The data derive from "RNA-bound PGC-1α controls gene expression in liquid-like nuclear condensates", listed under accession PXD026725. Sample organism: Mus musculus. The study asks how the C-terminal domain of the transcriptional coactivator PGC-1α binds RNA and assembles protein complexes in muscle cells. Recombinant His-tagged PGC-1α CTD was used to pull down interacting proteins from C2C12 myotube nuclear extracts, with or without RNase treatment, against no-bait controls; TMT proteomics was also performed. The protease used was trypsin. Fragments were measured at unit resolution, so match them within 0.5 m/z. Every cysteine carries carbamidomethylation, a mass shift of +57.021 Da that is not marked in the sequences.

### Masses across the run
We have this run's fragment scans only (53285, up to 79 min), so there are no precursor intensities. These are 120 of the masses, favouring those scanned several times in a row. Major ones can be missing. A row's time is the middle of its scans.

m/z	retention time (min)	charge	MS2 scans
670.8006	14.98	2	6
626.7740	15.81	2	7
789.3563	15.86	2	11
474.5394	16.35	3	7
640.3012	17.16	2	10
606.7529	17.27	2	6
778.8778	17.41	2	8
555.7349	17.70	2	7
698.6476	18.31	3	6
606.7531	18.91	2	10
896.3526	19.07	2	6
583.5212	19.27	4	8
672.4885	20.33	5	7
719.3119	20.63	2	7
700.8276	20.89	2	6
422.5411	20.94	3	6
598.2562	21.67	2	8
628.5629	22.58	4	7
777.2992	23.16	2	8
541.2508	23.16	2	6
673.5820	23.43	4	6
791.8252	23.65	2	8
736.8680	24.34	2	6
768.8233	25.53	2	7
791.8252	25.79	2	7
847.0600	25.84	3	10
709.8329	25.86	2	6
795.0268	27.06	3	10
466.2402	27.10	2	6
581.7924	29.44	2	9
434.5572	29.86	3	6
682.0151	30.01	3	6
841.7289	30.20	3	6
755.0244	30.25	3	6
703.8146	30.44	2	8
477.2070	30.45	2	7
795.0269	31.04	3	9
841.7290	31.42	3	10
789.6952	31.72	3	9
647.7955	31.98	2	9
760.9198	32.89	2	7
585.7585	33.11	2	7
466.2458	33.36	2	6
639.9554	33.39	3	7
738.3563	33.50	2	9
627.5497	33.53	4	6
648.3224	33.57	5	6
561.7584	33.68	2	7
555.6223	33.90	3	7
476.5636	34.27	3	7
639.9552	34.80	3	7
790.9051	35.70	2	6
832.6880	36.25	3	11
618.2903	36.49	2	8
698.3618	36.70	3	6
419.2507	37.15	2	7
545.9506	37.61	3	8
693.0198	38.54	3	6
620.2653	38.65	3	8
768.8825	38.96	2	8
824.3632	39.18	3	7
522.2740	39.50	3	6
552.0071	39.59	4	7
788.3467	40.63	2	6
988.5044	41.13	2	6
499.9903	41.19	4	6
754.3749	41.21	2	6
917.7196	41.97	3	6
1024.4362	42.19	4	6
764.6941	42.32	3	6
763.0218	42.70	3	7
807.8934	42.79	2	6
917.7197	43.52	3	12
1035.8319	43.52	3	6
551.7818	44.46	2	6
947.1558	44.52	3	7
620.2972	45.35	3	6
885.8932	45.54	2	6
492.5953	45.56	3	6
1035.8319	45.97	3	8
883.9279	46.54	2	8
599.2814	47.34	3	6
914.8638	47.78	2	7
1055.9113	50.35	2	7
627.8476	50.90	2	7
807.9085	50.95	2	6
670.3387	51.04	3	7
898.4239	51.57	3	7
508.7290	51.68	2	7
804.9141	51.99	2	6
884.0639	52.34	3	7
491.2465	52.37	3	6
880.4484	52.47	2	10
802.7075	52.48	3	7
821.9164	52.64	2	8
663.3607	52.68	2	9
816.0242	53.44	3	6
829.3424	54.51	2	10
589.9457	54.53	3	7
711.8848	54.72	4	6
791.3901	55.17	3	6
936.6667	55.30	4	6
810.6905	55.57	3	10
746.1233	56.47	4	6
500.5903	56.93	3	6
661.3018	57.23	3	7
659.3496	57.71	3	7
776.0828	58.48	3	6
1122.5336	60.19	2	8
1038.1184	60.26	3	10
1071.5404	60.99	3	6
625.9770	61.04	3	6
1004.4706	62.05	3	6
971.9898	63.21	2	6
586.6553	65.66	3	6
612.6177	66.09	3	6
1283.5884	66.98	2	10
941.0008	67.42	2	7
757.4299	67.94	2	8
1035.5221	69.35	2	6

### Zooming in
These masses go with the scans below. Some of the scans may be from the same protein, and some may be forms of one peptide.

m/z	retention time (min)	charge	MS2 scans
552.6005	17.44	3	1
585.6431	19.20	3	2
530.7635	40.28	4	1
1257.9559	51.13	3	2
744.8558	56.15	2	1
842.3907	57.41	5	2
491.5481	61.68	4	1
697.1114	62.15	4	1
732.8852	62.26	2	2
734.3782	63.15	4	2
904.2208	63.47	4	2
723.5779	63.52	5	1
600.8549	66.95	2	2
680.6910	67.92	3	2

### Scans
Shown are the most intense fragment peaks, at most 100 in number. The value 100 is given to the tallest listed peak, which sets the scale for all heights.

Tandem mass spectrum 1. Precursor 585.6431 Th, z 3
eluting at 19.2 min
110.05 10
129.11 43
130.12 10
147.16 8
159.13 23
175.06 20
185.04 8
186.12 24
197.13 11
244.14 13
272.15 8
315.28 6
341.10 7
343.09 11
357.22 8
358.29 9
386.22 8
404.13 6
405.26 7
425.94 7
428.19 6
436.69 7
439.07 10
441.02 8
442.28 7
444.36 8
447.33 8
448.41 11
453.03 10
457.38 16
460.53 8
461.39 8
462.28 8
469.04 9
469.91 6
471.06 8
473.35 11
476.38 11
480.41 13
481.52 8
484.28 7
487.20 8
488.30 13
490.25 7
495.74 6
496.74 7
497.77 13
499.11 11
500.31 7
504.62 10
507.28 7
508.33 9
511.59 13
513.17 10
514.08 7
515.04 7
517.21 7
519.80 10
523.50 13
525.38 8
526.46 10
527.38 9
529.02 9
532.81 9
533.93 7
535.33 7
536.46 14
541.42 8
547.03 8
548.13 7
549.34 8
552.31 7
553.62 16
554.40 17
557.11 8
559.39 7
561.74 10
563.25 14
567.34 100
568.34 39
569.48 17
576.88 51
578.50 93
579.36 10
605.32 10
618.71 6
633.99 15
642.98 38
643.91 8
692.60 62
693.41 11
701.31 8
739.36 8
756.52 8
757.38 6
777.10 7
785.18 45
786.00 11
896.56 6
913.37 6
Top hit: SVGKVEPSSQSPGRSPR
Certainty: 98%
From: ELKS/Rab6-interacting/CAST family member 1 (Erc1, Q99MI1)
Identified fragments:
a2 159.13
y1 175.06
b3 244.14
y2 272.15
y11++ 578.50
y12++ 642.98
y13++ 692.60
y7-NH3 739.36
y7 or y14++ 756.52
y15++ 785.18

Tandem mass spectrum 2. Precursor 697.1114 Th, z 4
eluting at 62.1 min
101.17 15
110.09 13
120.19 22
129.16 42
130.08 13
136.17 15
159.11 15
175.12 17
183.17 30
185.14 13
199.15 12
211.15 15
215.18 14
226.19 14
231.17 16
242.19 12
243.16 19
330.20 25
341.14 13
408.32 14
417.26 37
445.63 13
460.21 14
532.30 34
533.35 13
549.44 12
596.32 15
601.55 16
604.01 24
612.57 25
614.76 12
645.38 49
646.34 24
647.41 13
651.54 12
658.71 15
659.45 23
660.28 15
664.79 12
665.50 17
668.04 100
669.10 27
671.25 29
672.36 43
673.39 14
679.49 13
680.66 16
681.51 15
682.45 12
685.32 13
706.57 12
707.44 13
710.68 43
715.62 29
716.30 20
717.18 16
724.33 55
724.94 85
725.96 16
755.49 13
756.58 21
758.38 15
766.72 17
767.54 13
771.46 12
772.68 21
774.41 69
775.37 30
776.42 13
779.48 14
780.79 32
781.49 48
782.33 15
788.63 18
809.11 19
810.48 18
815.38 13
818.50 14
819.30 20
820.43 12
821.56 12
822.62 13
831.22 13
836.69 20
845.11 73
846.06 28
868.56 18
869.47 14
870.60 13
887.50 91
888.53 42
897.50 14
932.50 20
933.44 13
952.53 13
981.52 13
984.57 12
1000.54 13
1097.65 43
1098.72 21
Top hit: SNQTNHKPSPDQIIQPLLELDQNR
Certainty: 99%
From: ELKS/Rab6-interacting/CAST family member 1 (Erc1, Q99MI1)
Identified fragments:
imm. H 110.09
y1 175.12
b2-NH3 185.14
b3 330.20
y3 417.26
y4 532.30
y4 M+1 533.35
b11++ 604.01
y5 645.38
y5 M+1 646.34
b12++ 668.04
b13++ 724.33
y6 774.41
y6 M+1 775.37
b14++ 780.79
b7 810.48
b15++ 845.11
y7 887.50
y7 M+1 888.53
y8 1000.54
y9 1097.65
y9 M+1 1098.72

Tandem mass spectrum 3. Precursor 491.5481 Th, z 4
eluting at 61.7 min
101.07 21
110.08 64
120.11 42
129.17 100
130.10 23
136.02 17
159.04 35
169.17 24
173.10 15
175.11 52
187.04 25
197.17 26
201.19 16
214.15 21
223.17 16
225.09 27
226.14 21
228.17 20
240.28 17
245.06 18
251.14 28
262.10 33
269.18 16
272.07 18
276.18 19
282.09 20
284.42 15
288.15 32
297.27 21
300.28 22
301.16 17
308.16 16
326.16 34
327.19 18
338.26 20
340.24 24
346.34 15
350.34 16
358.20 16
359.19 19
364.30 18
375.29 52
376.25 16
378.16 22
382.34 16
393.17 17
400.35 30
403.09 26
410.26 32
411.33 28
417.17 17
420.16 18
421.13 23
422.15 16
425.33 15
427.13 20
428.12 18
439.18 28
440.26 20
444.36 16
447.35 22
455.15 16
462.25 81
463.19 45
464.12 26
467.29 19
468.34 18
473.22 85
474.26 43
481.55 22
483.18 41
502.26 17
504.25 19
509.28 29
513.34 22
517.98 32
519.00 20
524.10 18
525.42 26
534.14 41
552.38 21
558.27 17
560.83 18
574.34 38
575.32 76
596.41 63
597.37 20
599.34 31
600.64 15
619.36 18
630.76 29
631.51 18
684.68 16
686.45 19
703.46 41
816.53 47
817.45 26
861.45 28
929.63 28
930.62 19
Top hit: SVKPAIITSHLIQLSLSR
Certainty: 99%
From: Ribonuclease P protein subunit p38 (Rpp38, Q80UU2)
Identified fragments:
imm. H 110.08
a2 159.04
y1 175.11
b2 187.04
y2 262.10
y5++ 288.15
y3-NH3 358.20
y3 375.29
y3 M+1 376.25
y4 462.25
b5 483.18
b10++ 517.98
y9++ 534.14
y5-NH3 558.27
b11++ 574.34
y5 575.32
b6 596.41
b6 M+1 597.37
y12++ 684.68
y6 703.46
y7 816.53
y7 M+1 817.45
y8 929.63
y8 M+1 930.62

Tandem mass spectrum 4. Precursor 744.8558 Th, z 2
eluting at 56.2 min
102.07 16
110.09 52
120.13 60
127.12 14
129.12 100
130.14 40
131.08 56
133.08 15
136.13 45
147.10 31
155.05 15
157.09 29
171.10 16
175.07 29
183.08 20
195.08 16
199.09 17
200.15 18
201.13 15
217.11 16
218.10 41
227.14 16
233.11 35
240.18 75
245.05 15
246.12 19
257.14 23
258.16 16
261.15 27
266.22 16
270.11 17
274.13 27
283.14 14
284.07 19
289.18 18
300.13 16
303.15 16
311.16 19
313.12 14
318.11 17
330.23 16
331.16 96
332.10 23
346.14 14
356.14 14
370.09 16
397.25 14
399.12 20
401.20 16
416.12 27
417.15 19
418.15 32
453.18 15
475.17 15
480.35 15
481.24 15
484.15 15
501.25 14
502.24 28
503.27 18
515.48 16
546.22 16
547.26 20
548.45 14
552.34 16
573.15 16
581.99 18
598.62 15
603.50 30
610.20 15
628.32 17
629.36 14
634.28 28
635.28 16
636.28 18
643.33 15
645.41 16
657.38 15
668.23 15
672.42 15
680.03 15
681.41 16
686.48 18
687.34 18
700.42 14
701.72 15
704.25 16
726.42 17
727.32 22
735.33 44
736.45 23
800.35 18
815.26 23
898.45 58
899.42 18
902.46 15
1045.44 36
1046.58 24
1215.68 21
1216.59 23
Top hit: LCGLFYTSEEAAK
Certainty: 99%
From: RNA-binding protein 20 (Rbm20, Q3UQS8)
Identified fragments:
imm. F 120.13
y1-H2O 129.12
imm. Y 136.13
y1 147.10
y2-H2O 200.15
y2 218.10
a2 246.12
b2 274.13
y3 289.18
a3 303.15
b3-H2O 313.12
b3 331.16
y4-NH3 401.20
a4 416.12
y4 418.15
y5 547.26
y6 634.28
y7 735.33
y7 M+1 736.45
y8 898.45
y8 M+1 899.42
y9 1045.44
y9 M+1 1046.58
y11 1215.68

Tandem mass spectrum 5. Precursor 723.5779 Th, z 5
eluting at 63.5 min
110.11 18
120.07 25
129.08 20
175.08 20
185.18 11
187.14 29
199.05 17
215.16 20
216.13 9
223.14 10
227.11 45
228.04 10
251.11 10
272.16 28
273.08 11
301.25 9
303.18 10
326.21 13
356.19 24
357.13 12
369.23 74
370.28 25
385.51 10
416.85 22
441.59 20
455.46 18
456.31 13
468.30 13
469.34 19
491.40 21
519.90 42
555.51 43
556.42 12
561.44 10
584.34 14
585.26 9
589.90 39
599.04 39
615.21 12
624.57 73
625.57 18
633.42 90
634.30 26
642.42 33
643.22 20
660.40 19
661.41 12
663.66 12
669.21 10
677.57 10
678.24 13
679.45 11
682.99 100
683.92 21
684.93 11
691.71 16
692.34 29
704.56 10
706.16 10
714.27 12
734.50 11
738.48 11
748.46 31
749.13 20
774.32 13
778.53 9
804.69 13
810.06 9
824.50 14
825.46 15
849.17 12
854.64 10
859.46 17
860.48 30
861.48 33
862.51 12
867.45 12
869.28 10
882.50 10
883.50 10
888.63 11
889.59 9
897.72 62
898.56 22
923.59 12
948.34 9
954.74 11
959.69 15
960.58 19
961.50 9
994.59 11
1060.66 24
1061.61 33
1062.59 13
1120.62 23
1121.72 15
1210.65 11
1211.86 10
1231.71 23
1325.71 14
Top hit: HYASHTGGAVGASSVLLVLPEELDSEAVNNKVPPR
Certainty: 99%
From: Serine beta-lactamase-like protein LACTB, mitochondrial (Lactb, Q9EP89)
Identified fragments:
imm. H 110.11
y1 175.08
y2 272.16
b2 301.25
y3 369.23
y3 M+1 370.28
y4 468.30
b10++ 491.40
b11++ 519.90
b12++ 555.51
b13++ 599.04
b14++ 642.42
b21+++ or b15-H2O++ 682.99
b16++ 748.46
y7 824.50
y15++ 849.17
b18++ 854.64
b9 882.50
y16++ or b27+++ 897.72
y8 923.59
b20++ 959.69
y9 994.59
y11 1210.65
y12 1325.71

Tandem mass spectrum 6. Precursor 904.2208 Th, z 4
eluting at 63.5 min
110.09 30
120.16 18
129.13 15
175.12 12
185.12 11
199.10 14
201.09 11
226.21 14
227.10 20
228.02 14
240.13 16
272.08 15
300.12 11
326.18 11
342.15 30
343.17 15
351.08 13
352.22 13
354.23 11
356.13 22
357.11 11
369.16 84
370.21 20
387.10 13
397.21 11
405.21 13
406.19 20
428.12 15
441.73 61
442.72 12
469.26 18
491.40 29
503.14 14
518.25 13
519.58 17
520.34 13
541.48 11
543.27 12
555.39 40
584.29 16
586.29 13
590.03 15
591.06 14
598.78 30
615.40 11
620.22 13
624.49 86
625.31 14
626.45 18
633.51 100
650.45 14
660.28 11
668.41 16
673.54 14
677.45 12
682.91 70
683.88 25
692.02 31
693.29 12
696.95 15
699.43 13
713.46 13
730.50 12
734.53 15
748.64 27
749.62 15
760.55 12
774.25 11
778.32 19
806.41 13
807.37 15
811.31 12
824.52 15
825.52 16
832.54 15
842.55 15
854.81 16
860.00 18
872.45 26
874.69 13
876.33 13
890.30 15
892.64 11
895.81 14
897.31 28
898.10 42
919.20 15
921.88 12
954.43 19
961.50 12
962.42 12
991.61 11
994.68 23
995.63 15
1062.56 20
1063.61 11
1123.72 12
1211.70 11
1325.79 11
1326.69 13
Same neutral mass as scan 5, at another charge and at about the same time. Recurring here: that scan's b12++, b13++, b16++, y1, y2, y3, y7 and y12.
Top hit: HYASHTGGAVGASSVLLVLPEELDSEAVNNKVPPR
Certainty: 99%
From: Serine beta-lactamase-like protein LACTB, mitochondrial (Lactb, Q9EP89)
Identified fragments:
imm. H 110.09
y1 175.12
y2 272.08
b3-H2O 354.23
y3 369.16
y3 M+1 370.21
b8++ 406.19
b9++ 441.73
b10++ 491.40
b12++ 555.39
b13++ 598.78
b15-H2O++ or b21+++ 682.91
b15++ 692.02
b16++ 748.64
b8 811.31
y7 824.52
b27+++ 898.10
y28+++ or y17++ 954.43
y9 or y18-H2O++ 994.68
y10 1123.72
y12 1325.79

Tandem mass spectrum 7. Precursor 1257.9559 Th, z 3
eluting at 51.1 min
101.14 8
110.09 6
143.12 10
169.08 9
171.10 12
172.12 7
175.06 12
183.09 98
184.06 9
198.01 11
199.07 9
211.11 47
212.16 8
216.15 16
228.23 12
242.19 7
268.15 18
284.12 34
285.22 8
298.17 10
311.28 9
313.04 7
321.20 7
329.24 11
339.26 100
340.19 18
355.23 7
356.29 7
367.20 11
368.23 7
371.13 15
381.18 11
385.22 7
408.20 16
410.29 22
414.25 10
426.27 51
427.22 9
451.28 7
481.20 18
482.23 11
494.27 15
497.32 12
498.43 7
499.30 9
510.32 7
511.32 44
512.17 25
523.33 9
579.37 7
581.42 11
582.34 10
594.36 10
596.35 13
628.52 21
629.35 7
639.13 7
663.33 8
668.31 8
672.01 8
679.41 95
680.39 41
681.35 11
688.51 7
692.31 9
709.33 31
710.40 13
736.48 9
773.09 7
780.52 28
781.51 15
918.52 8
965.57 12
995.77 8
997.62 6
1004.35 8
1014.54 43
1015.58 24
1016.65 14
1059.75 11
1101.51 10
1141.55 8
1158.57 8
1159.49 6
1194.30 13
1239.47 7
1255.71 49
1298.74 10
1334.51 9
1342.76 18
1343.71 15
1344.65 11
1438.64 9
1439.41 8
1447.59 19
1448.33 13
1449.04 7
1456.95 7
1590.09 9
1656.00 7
Top hit: AVPIQSPADPEASGTTELSHEQALSPGSPHTPAPPAAR
Certainty: 99%
From: Serine beta-lactamase-like protein LACTB, mitochondrial (Lactb, Q9EP89)
Identified fragments:
imm. H 110.09
a2 143.12
b2 171.10
y1 175.06
y2-H2O 228.23
b3 268.15
b4 381.18
y4 414.25
y5-NH3 494.27
y5 511.32
b6-NH3 579.37
y6 582.34
b6 596.35
y13++ 628.52
y14++ 672.01
y7 679.41
y7 M+1 680.39
a8 736.48
y8 780.52
y8 M+1 781.51
y10 1014.54
y10 M+1 1015.58
b21++ or y32+++ 1059.75
y11 1101.51
y12-NH3 1141.55
y13 1255.71
y26++ or b26-H2O++ 1298.74
y27++ 1334.51
y14 1342.76
y14 M+1 1343.71
y29++ 1447.59

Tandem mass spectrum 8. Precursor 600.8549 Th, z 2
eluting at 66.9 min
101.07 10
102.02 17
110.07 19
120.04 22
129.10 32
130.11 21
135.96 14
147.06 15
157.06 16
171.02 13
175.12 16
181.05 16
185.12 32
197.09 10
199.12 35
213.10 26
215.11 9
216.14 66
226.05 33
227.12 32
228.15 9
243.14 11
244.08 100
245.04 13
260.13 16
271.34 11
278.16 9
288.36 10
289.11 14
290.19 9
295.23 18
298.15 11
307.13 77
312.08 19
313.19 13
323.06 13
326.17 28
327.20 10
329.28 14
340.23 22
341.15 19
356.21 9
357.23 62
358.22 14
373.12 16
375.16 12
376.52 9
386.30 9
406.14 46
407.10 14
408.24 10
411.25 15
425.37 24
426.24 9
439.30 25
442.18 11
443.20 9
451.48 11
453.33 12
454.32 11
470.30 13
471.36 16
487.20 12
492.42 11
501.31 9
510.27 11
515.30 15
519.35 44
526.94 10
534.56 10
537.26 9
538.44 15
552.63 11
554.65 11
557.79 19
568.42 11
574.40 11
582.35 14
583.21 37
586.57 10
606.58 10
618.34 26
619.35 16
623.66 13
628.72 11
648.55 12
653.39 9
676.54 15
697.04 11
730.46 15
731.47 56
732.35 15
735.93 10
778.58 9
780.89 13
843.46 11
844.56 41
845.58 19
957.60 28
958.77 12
Top hit: NELLLVLVCK
Certainty: 99%
From: Ribonuclease P protein subunit p38 (Rpp38, Q80UU2)
Identified fragments:
y1-H2O 129.10
y1 147.06
a2 216.14
b2-H2O 226.05
b2 244.08
y2-H2O 289.11
y2 307.13
b3-NH3 340.23
b3 357.23
b3 M+1 358.22
y3 406.14
y3 M+1 407.10
b4 470.30
y4-H2O 501.31
y4 519.35
b5 583.21
y5 618.34
y6 731.47
y6 M+1 732.35
y7 844.56
y7 M+1 845.58
y8 957.60
y8 M+1 958.77

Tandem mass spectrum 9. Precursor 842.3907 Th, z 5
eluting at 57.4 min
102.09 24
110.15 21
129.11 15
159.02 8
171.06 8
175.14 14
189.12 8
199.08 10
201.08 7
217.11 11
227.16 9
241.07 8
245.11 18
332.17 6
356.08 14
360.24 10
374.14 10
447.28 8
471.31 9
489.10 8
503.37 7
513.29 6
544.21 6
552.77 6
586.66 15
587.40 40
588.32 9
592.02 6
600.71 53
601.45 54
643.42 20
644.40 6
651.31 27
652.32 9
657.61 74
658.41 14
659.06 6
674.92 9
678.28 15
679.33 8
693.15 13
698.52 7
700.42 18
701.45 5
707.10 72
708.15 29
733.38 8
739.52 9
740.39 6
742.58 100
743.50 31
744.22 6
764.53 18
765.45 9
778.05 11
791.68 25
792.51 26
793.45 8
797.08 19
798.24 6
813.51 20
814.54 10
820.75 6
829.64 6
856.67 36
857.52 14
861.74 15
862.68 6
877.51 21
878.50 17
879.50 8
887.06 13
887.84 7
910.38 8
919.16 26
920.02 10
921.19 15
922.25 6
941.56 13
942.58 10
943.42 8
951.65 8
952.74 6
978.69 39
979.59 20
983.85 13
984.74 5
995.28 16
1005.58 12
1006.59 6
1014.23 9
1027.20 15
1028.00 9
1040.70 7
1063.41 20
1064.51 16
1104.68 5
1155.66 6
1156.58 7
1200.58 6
Top hit: unassigned

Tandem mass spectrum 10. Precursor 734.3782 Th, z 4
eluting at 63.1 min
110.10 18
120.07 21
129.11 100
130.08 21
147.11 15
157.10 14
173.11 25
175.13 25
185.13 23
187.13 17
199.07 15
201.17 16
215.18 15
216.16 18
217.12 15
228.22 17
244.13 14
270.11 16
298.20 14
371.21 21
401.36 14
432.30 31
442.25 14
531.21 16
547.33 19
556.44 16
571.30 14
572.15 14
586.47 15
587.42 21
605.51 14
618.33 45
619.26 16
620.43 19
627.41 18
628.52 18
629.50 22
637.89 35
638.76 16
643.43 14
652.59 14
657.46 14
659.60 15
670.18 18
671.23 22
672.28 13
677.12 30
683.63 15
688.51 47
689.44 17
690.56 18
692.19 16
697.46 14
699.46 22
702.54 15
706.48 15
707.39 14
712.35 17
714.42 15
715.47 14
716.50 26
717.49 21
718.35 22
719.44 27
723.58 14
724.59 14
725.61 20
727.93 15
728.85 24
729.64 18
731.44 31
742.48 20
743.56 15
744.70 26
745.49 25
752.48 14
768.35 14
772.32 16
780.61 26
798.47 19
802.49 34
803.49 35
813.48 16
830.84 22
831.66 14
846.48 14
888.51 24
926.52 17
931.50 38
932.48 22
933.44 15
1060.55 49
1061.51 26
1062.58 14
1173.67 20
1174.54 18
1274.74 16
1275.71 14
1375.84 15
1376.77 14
Top hit: VKSLQADTTNTDTALTTLEEALADKER
Certainty: 99%
From: ELKS/Rab6-interacting/CAST family member 1 (Erc1, Q99MI1)
Identified fragments:
y1-H2O 157.10
y1 175.13
b2 228.22
b3-NH3 298.20
y3 432.30
y4 547.33
b5 556.44
y5 618.33
y5 M+1 619.26
b6 627.41
b12++ or y11++ 637.89
b13++ 688.51
y6-NH3 or a7 714.42
y6 731.44
b7 742.48
y14++ or b15++ 780.61
y7 802.49
y16++ 888.51
b9-H2O 926.52
y8 931.50
y8 M+1 932.48
y9 1060.55
y9 M+1 1061.51
y10 1173.67
y10 M+1 1174.54
y11 1274.74
y11 M+1 1275.71

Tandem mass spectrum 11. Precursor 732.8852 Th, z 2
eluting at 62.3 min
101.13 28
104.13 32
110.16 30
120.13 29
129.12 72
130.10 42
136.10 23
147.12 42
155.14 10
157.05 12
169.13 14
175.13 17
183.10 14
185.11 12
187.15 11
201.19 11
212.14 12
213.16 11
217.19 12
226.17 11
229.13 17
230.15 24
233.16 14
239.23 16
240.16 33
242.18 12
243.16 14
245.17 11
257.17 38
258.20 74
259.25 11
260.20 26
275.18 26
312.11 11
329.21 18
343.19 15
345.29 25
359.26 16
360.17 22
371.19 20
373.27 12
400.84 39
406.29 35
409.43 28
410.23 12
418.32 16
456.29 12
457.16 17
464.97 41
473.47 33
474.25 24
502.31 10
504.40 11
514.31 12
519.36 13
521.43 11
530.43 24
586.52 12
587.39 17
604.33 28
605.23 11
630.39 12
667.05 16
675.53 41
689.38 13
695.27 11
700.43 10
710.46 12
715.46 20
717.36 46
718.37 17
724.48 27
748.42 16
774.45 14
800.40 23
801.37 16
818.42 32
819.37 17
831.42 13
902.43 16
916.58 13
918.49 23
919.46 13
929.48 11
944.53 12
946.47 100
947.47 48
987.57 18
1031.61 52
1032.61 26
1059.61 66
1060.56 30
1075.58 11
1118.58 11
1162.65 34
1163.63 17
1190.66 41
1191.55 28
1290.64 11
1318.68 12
Top hit: LVEDFLARSCVR
Certainty: 70%
From: Trafficking protein particle complex subunit 3-like protein (Trappc3l, Q4KL14), if the peptide is right
Identified fragments:
imm. F 120.13
y1-H2O 157.05
y1 175.13
a2 185.11
b4 457.16
y4 521.43
b5 604.33
b5 M+1 605.23
b6 717.36
b6 M+1 718.37
y6 748.42
b8 944.53
b9 1031.61
b9 M+1 1032.61
b11 1290.64

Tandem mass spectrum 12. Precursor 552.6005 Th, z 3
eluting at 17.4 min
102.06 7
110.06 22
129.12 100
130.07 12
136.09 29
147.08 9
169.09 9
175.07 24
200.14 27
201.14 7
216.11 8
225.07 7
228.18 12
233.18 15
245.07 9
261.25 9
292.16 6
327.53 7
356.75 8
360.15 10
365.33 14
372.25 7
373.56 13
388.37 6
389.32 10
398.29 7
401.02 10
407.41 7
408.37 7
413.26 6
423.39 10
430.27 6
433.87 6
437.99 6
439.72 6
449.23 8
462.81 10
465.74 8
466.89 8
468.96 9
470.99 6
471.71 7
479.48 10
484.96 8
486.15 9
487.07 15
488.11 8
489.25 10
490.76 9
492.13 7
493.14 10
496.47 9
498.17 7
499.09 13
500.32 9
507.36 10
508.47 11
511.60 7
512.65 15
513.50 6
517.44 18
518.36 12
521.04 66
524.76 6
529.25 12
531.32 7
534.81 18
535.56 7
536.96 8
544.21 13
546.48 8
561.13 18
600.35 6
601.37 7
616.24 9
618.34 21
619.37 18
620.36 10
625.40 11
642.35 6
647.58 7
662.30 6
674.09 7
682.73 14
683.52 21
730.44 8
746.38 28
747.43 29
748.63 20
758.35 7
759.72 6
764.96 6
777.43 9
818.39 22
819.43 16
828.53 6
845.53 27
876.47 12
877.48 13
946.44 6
Top hit: YKDESSKAQTEVDR
Certainty: 99%
From: ELKS/Rab6-interacting/CAST family member 1 (Erc1, Q99MI1)
Identified fragments:
imm. Y 136.09
y1 175.07
b2 292.16
y3-NH3 372.25
y3 389.32
b3 407.41
y9++ 517.44
y5-H2O 601.37
y11++ or b11-H2O++ 625.40
y6 747.43
y7 818.39
y8 946.44

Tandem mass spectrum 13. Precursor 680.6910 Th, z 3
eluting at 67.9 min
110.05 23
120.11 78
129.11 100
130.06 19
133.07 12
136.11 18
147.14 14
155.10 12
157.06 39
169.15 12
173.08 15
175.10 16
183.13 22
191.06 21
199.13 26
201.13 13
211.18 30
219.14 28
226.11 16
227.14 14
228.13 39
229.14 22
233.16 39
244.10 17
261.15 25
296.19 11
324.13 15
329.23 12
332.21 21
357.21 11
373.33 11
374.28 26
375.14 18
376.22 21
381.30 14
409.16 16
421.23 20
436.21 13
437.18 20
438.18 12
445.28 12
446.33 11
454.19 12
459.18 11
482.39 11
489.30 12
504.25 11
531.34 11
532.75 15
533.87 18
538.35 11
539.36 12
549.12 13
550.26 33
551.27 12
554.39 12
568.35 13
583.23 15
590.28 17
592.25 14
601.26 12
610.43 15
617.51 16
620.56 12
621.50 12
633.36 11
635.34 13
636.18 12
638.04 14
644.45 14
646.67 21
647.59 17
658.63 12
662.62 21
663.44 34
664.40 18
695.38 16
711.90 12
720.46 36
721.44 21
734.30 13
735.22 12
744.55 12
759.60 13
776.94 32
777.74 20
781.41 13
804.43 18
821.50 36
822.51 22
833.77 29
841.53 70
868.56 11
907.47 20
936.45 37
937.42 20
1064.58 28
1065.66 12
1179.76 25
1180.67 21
Top hit: GVAFILFLDKDSALNCTR
Certainty: 99%
From: Zinc finger CCHC-type and RNA-binding motif-containing protein 1 (Zcrb1, Q9CZ96)
Identified fragments:
imm. F 120.11
a2 129.11
b2 157.06
y1 175.10
b3 228.13
b4-H2O 357.21
y3 436.21
y9++ 532.75
y4 550.26
y4 M+1 551.27
y10++ 590.28
b11++ 610.43
y5 663.44
y5 M+1 664.40
y12++ 720.46
y6 734.30
y13++ 776.94
y7 821.50
y7 M+1 822.51
y14++ 833.77
y8 936.45
y8 M+1 937.42
y9 1064.58
y9 M+1 1065.66

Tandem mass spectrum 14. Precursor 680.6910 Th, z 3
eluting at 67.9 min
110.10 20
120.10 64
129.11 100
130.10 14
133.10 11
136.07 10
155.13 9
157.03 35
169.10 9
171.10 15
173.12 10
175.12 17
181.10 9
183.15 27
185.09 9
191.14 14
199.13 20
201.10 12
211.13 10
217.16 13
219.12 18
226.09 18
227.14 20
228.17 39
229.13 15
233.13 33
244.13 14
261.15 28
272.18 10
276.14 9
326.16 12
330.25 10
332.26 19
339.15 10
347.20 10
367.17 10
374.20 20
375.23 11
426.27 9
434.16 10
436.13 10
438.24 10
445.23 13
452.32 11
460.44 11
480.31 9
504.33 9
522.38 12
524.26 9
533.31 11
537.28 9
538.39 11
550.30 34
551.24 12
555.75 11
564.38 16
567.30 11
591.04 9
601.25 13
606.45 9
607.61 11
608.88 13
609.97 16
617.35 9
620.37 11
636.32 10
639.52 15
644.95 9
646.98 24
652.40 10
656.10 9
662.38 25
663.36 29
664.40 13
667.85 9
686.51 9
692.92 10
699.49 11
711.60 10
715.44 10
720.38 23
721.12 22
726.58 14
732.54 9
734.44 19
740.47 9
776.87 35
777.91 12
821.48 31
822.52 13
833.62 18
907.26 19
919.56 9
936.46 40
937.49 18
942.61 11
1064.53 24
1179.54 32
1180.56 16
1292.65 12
The same precursor as scan 13 and at about the same time. Shared peaks include scan 13's y5, y6, y7, y8, y9, y12++, y13++ and y14++.
Top hit: GVAFILFLDKDSALNCTR
Certainty: 99%
From: Zinc finger CCHC-type and RNA-binding motif-containing protein 1 (Zcrb1, Q9CZ96)
Identified fragments:
imm. F 120.10
a2 129.11
b2 157.03
y1 175.12
b3 228.17
y2 276.14
a4 347.20
y3 436.13
y4 550.30
y4 M+1 551.24
y11++ 646.98
y5 663.36
y5 M+1 664.40
y12++ 720.38
y6 734.44
y13++ 776.87
y7 821.48
y7 M+1 822.52
y14++ 833.62
y15++ 907.26
y8 936.46
y8 M+1 937.49
y16++ 942.61
y9 1064.53
y10 1179.54
y10 M+1 1180.56
y11 1292.65

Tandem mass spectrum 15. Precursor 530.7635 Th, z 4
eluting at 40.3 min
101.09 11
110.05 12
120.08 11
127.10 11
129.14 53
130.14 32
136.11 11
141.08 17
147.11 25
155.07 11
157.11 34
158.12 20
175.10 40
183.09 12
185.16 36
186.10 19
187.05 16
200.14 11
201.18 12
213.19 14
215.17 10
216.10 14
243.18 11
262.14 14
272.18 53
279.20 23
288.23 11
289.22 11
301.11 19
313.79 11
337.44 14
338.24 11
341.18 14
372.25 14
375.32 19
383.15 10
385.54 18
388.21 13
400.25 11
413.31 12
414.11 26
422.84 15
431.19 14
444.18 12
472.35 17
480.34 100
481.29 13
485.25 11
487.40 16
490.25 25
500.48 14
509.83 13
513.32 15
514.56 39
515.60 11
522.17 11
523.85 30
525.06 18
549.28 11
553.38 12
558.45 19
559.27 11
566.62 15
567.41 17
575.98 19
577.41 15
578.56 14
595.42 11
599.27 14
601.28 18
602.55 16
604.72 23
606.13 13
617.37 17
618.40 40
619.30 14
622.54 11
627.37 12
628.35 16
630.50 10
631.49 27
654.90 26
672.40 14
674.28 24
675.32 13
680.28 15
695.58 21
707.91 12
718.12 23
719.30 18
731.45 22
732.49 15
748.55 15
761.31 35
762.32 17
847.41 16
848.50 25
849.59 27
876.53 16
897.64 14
Top hit: RREDSLSDSSQQLQDSLR
Certainty: 99%
From: ELKS/Rab6-interacting/CAST family member 1 (Erc1, Q99MI1)
Identified fragments:
a1 129.14
y1-H2O or b2++ 157.11
y1 175.10
y2 288.23
y3 375.32
b8++ 480.34
y4 490.25
b9++ 523.85
b10++ 567.41
y5 618.40
y5 M+1 619.30
b11++ 631.49
b12++ 695.58
y6 731.45

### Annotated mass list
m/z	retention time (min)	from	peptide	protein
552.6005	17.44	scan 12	YKDESSKAQTEVDR	Erc1
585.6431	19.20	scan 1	SVGKVEPSSQSPGRSPR	Erc1
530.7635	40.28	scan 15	RREDSLSDSSQQLQDSLR	Erc1
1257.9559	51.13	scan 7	AVPIQSPADPEASGTTELSHEQALSPGSPHTPAPPAAR	Lactb
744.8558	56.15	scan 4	LCGLFYTSEEAAK	Rbm20
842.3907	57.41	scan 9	no label	-
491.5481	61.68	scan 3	SVKPAIITSHLIQLSLSR	Rpp38
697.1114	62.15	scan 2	SNQTNHKPSPDQIIQPLLELDQNR	Erc1
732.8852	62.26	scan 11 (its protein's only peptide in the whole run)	LVEDFLARSCVR (uncertain)	Trappc3l, if the peptide is right (rests on one peptide)
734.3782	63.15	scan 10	VKSLQADTTNTDTALTTLEEALADKER	Erc1
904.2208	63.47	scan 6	HYASHTGGAVGASSVLLVLPEELDSEAVNNKVPPR	Lactb
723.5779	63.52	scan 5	HYASHTGGAVGASSVLLVLPEELDSEAVNNKVPPR	Lactb
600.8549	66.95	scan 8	NELLLVLVCK	Rpp38
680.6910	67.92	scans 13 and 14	GVAFILFLDKDSALNCTR	Zcrb1

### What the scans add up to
- Scans 1, 2, 10, 12 and 15: 5 peptides of ELKS/Rab6-interacting/CAST family member 1 (Erc1, Q99MI1). These scans cover residues 7-23, 601-627, 747-760, 820-837 and 1001-1024 of its 1120 residues.
- Scans 3 and 8: 2 peptides of Ribonuclease P protein subunit p38 (Rpp38, Q80UU2). These scans cover residues 122-149 of its 280 residues.
- Scans 5, 6 and 7: 2 peptides of Serine beta-lactamase-like protein LACTB, mitochondrial (Lactb, Q9EP89). These scans cover residues 63-100 and 485-519 of its 551 residues.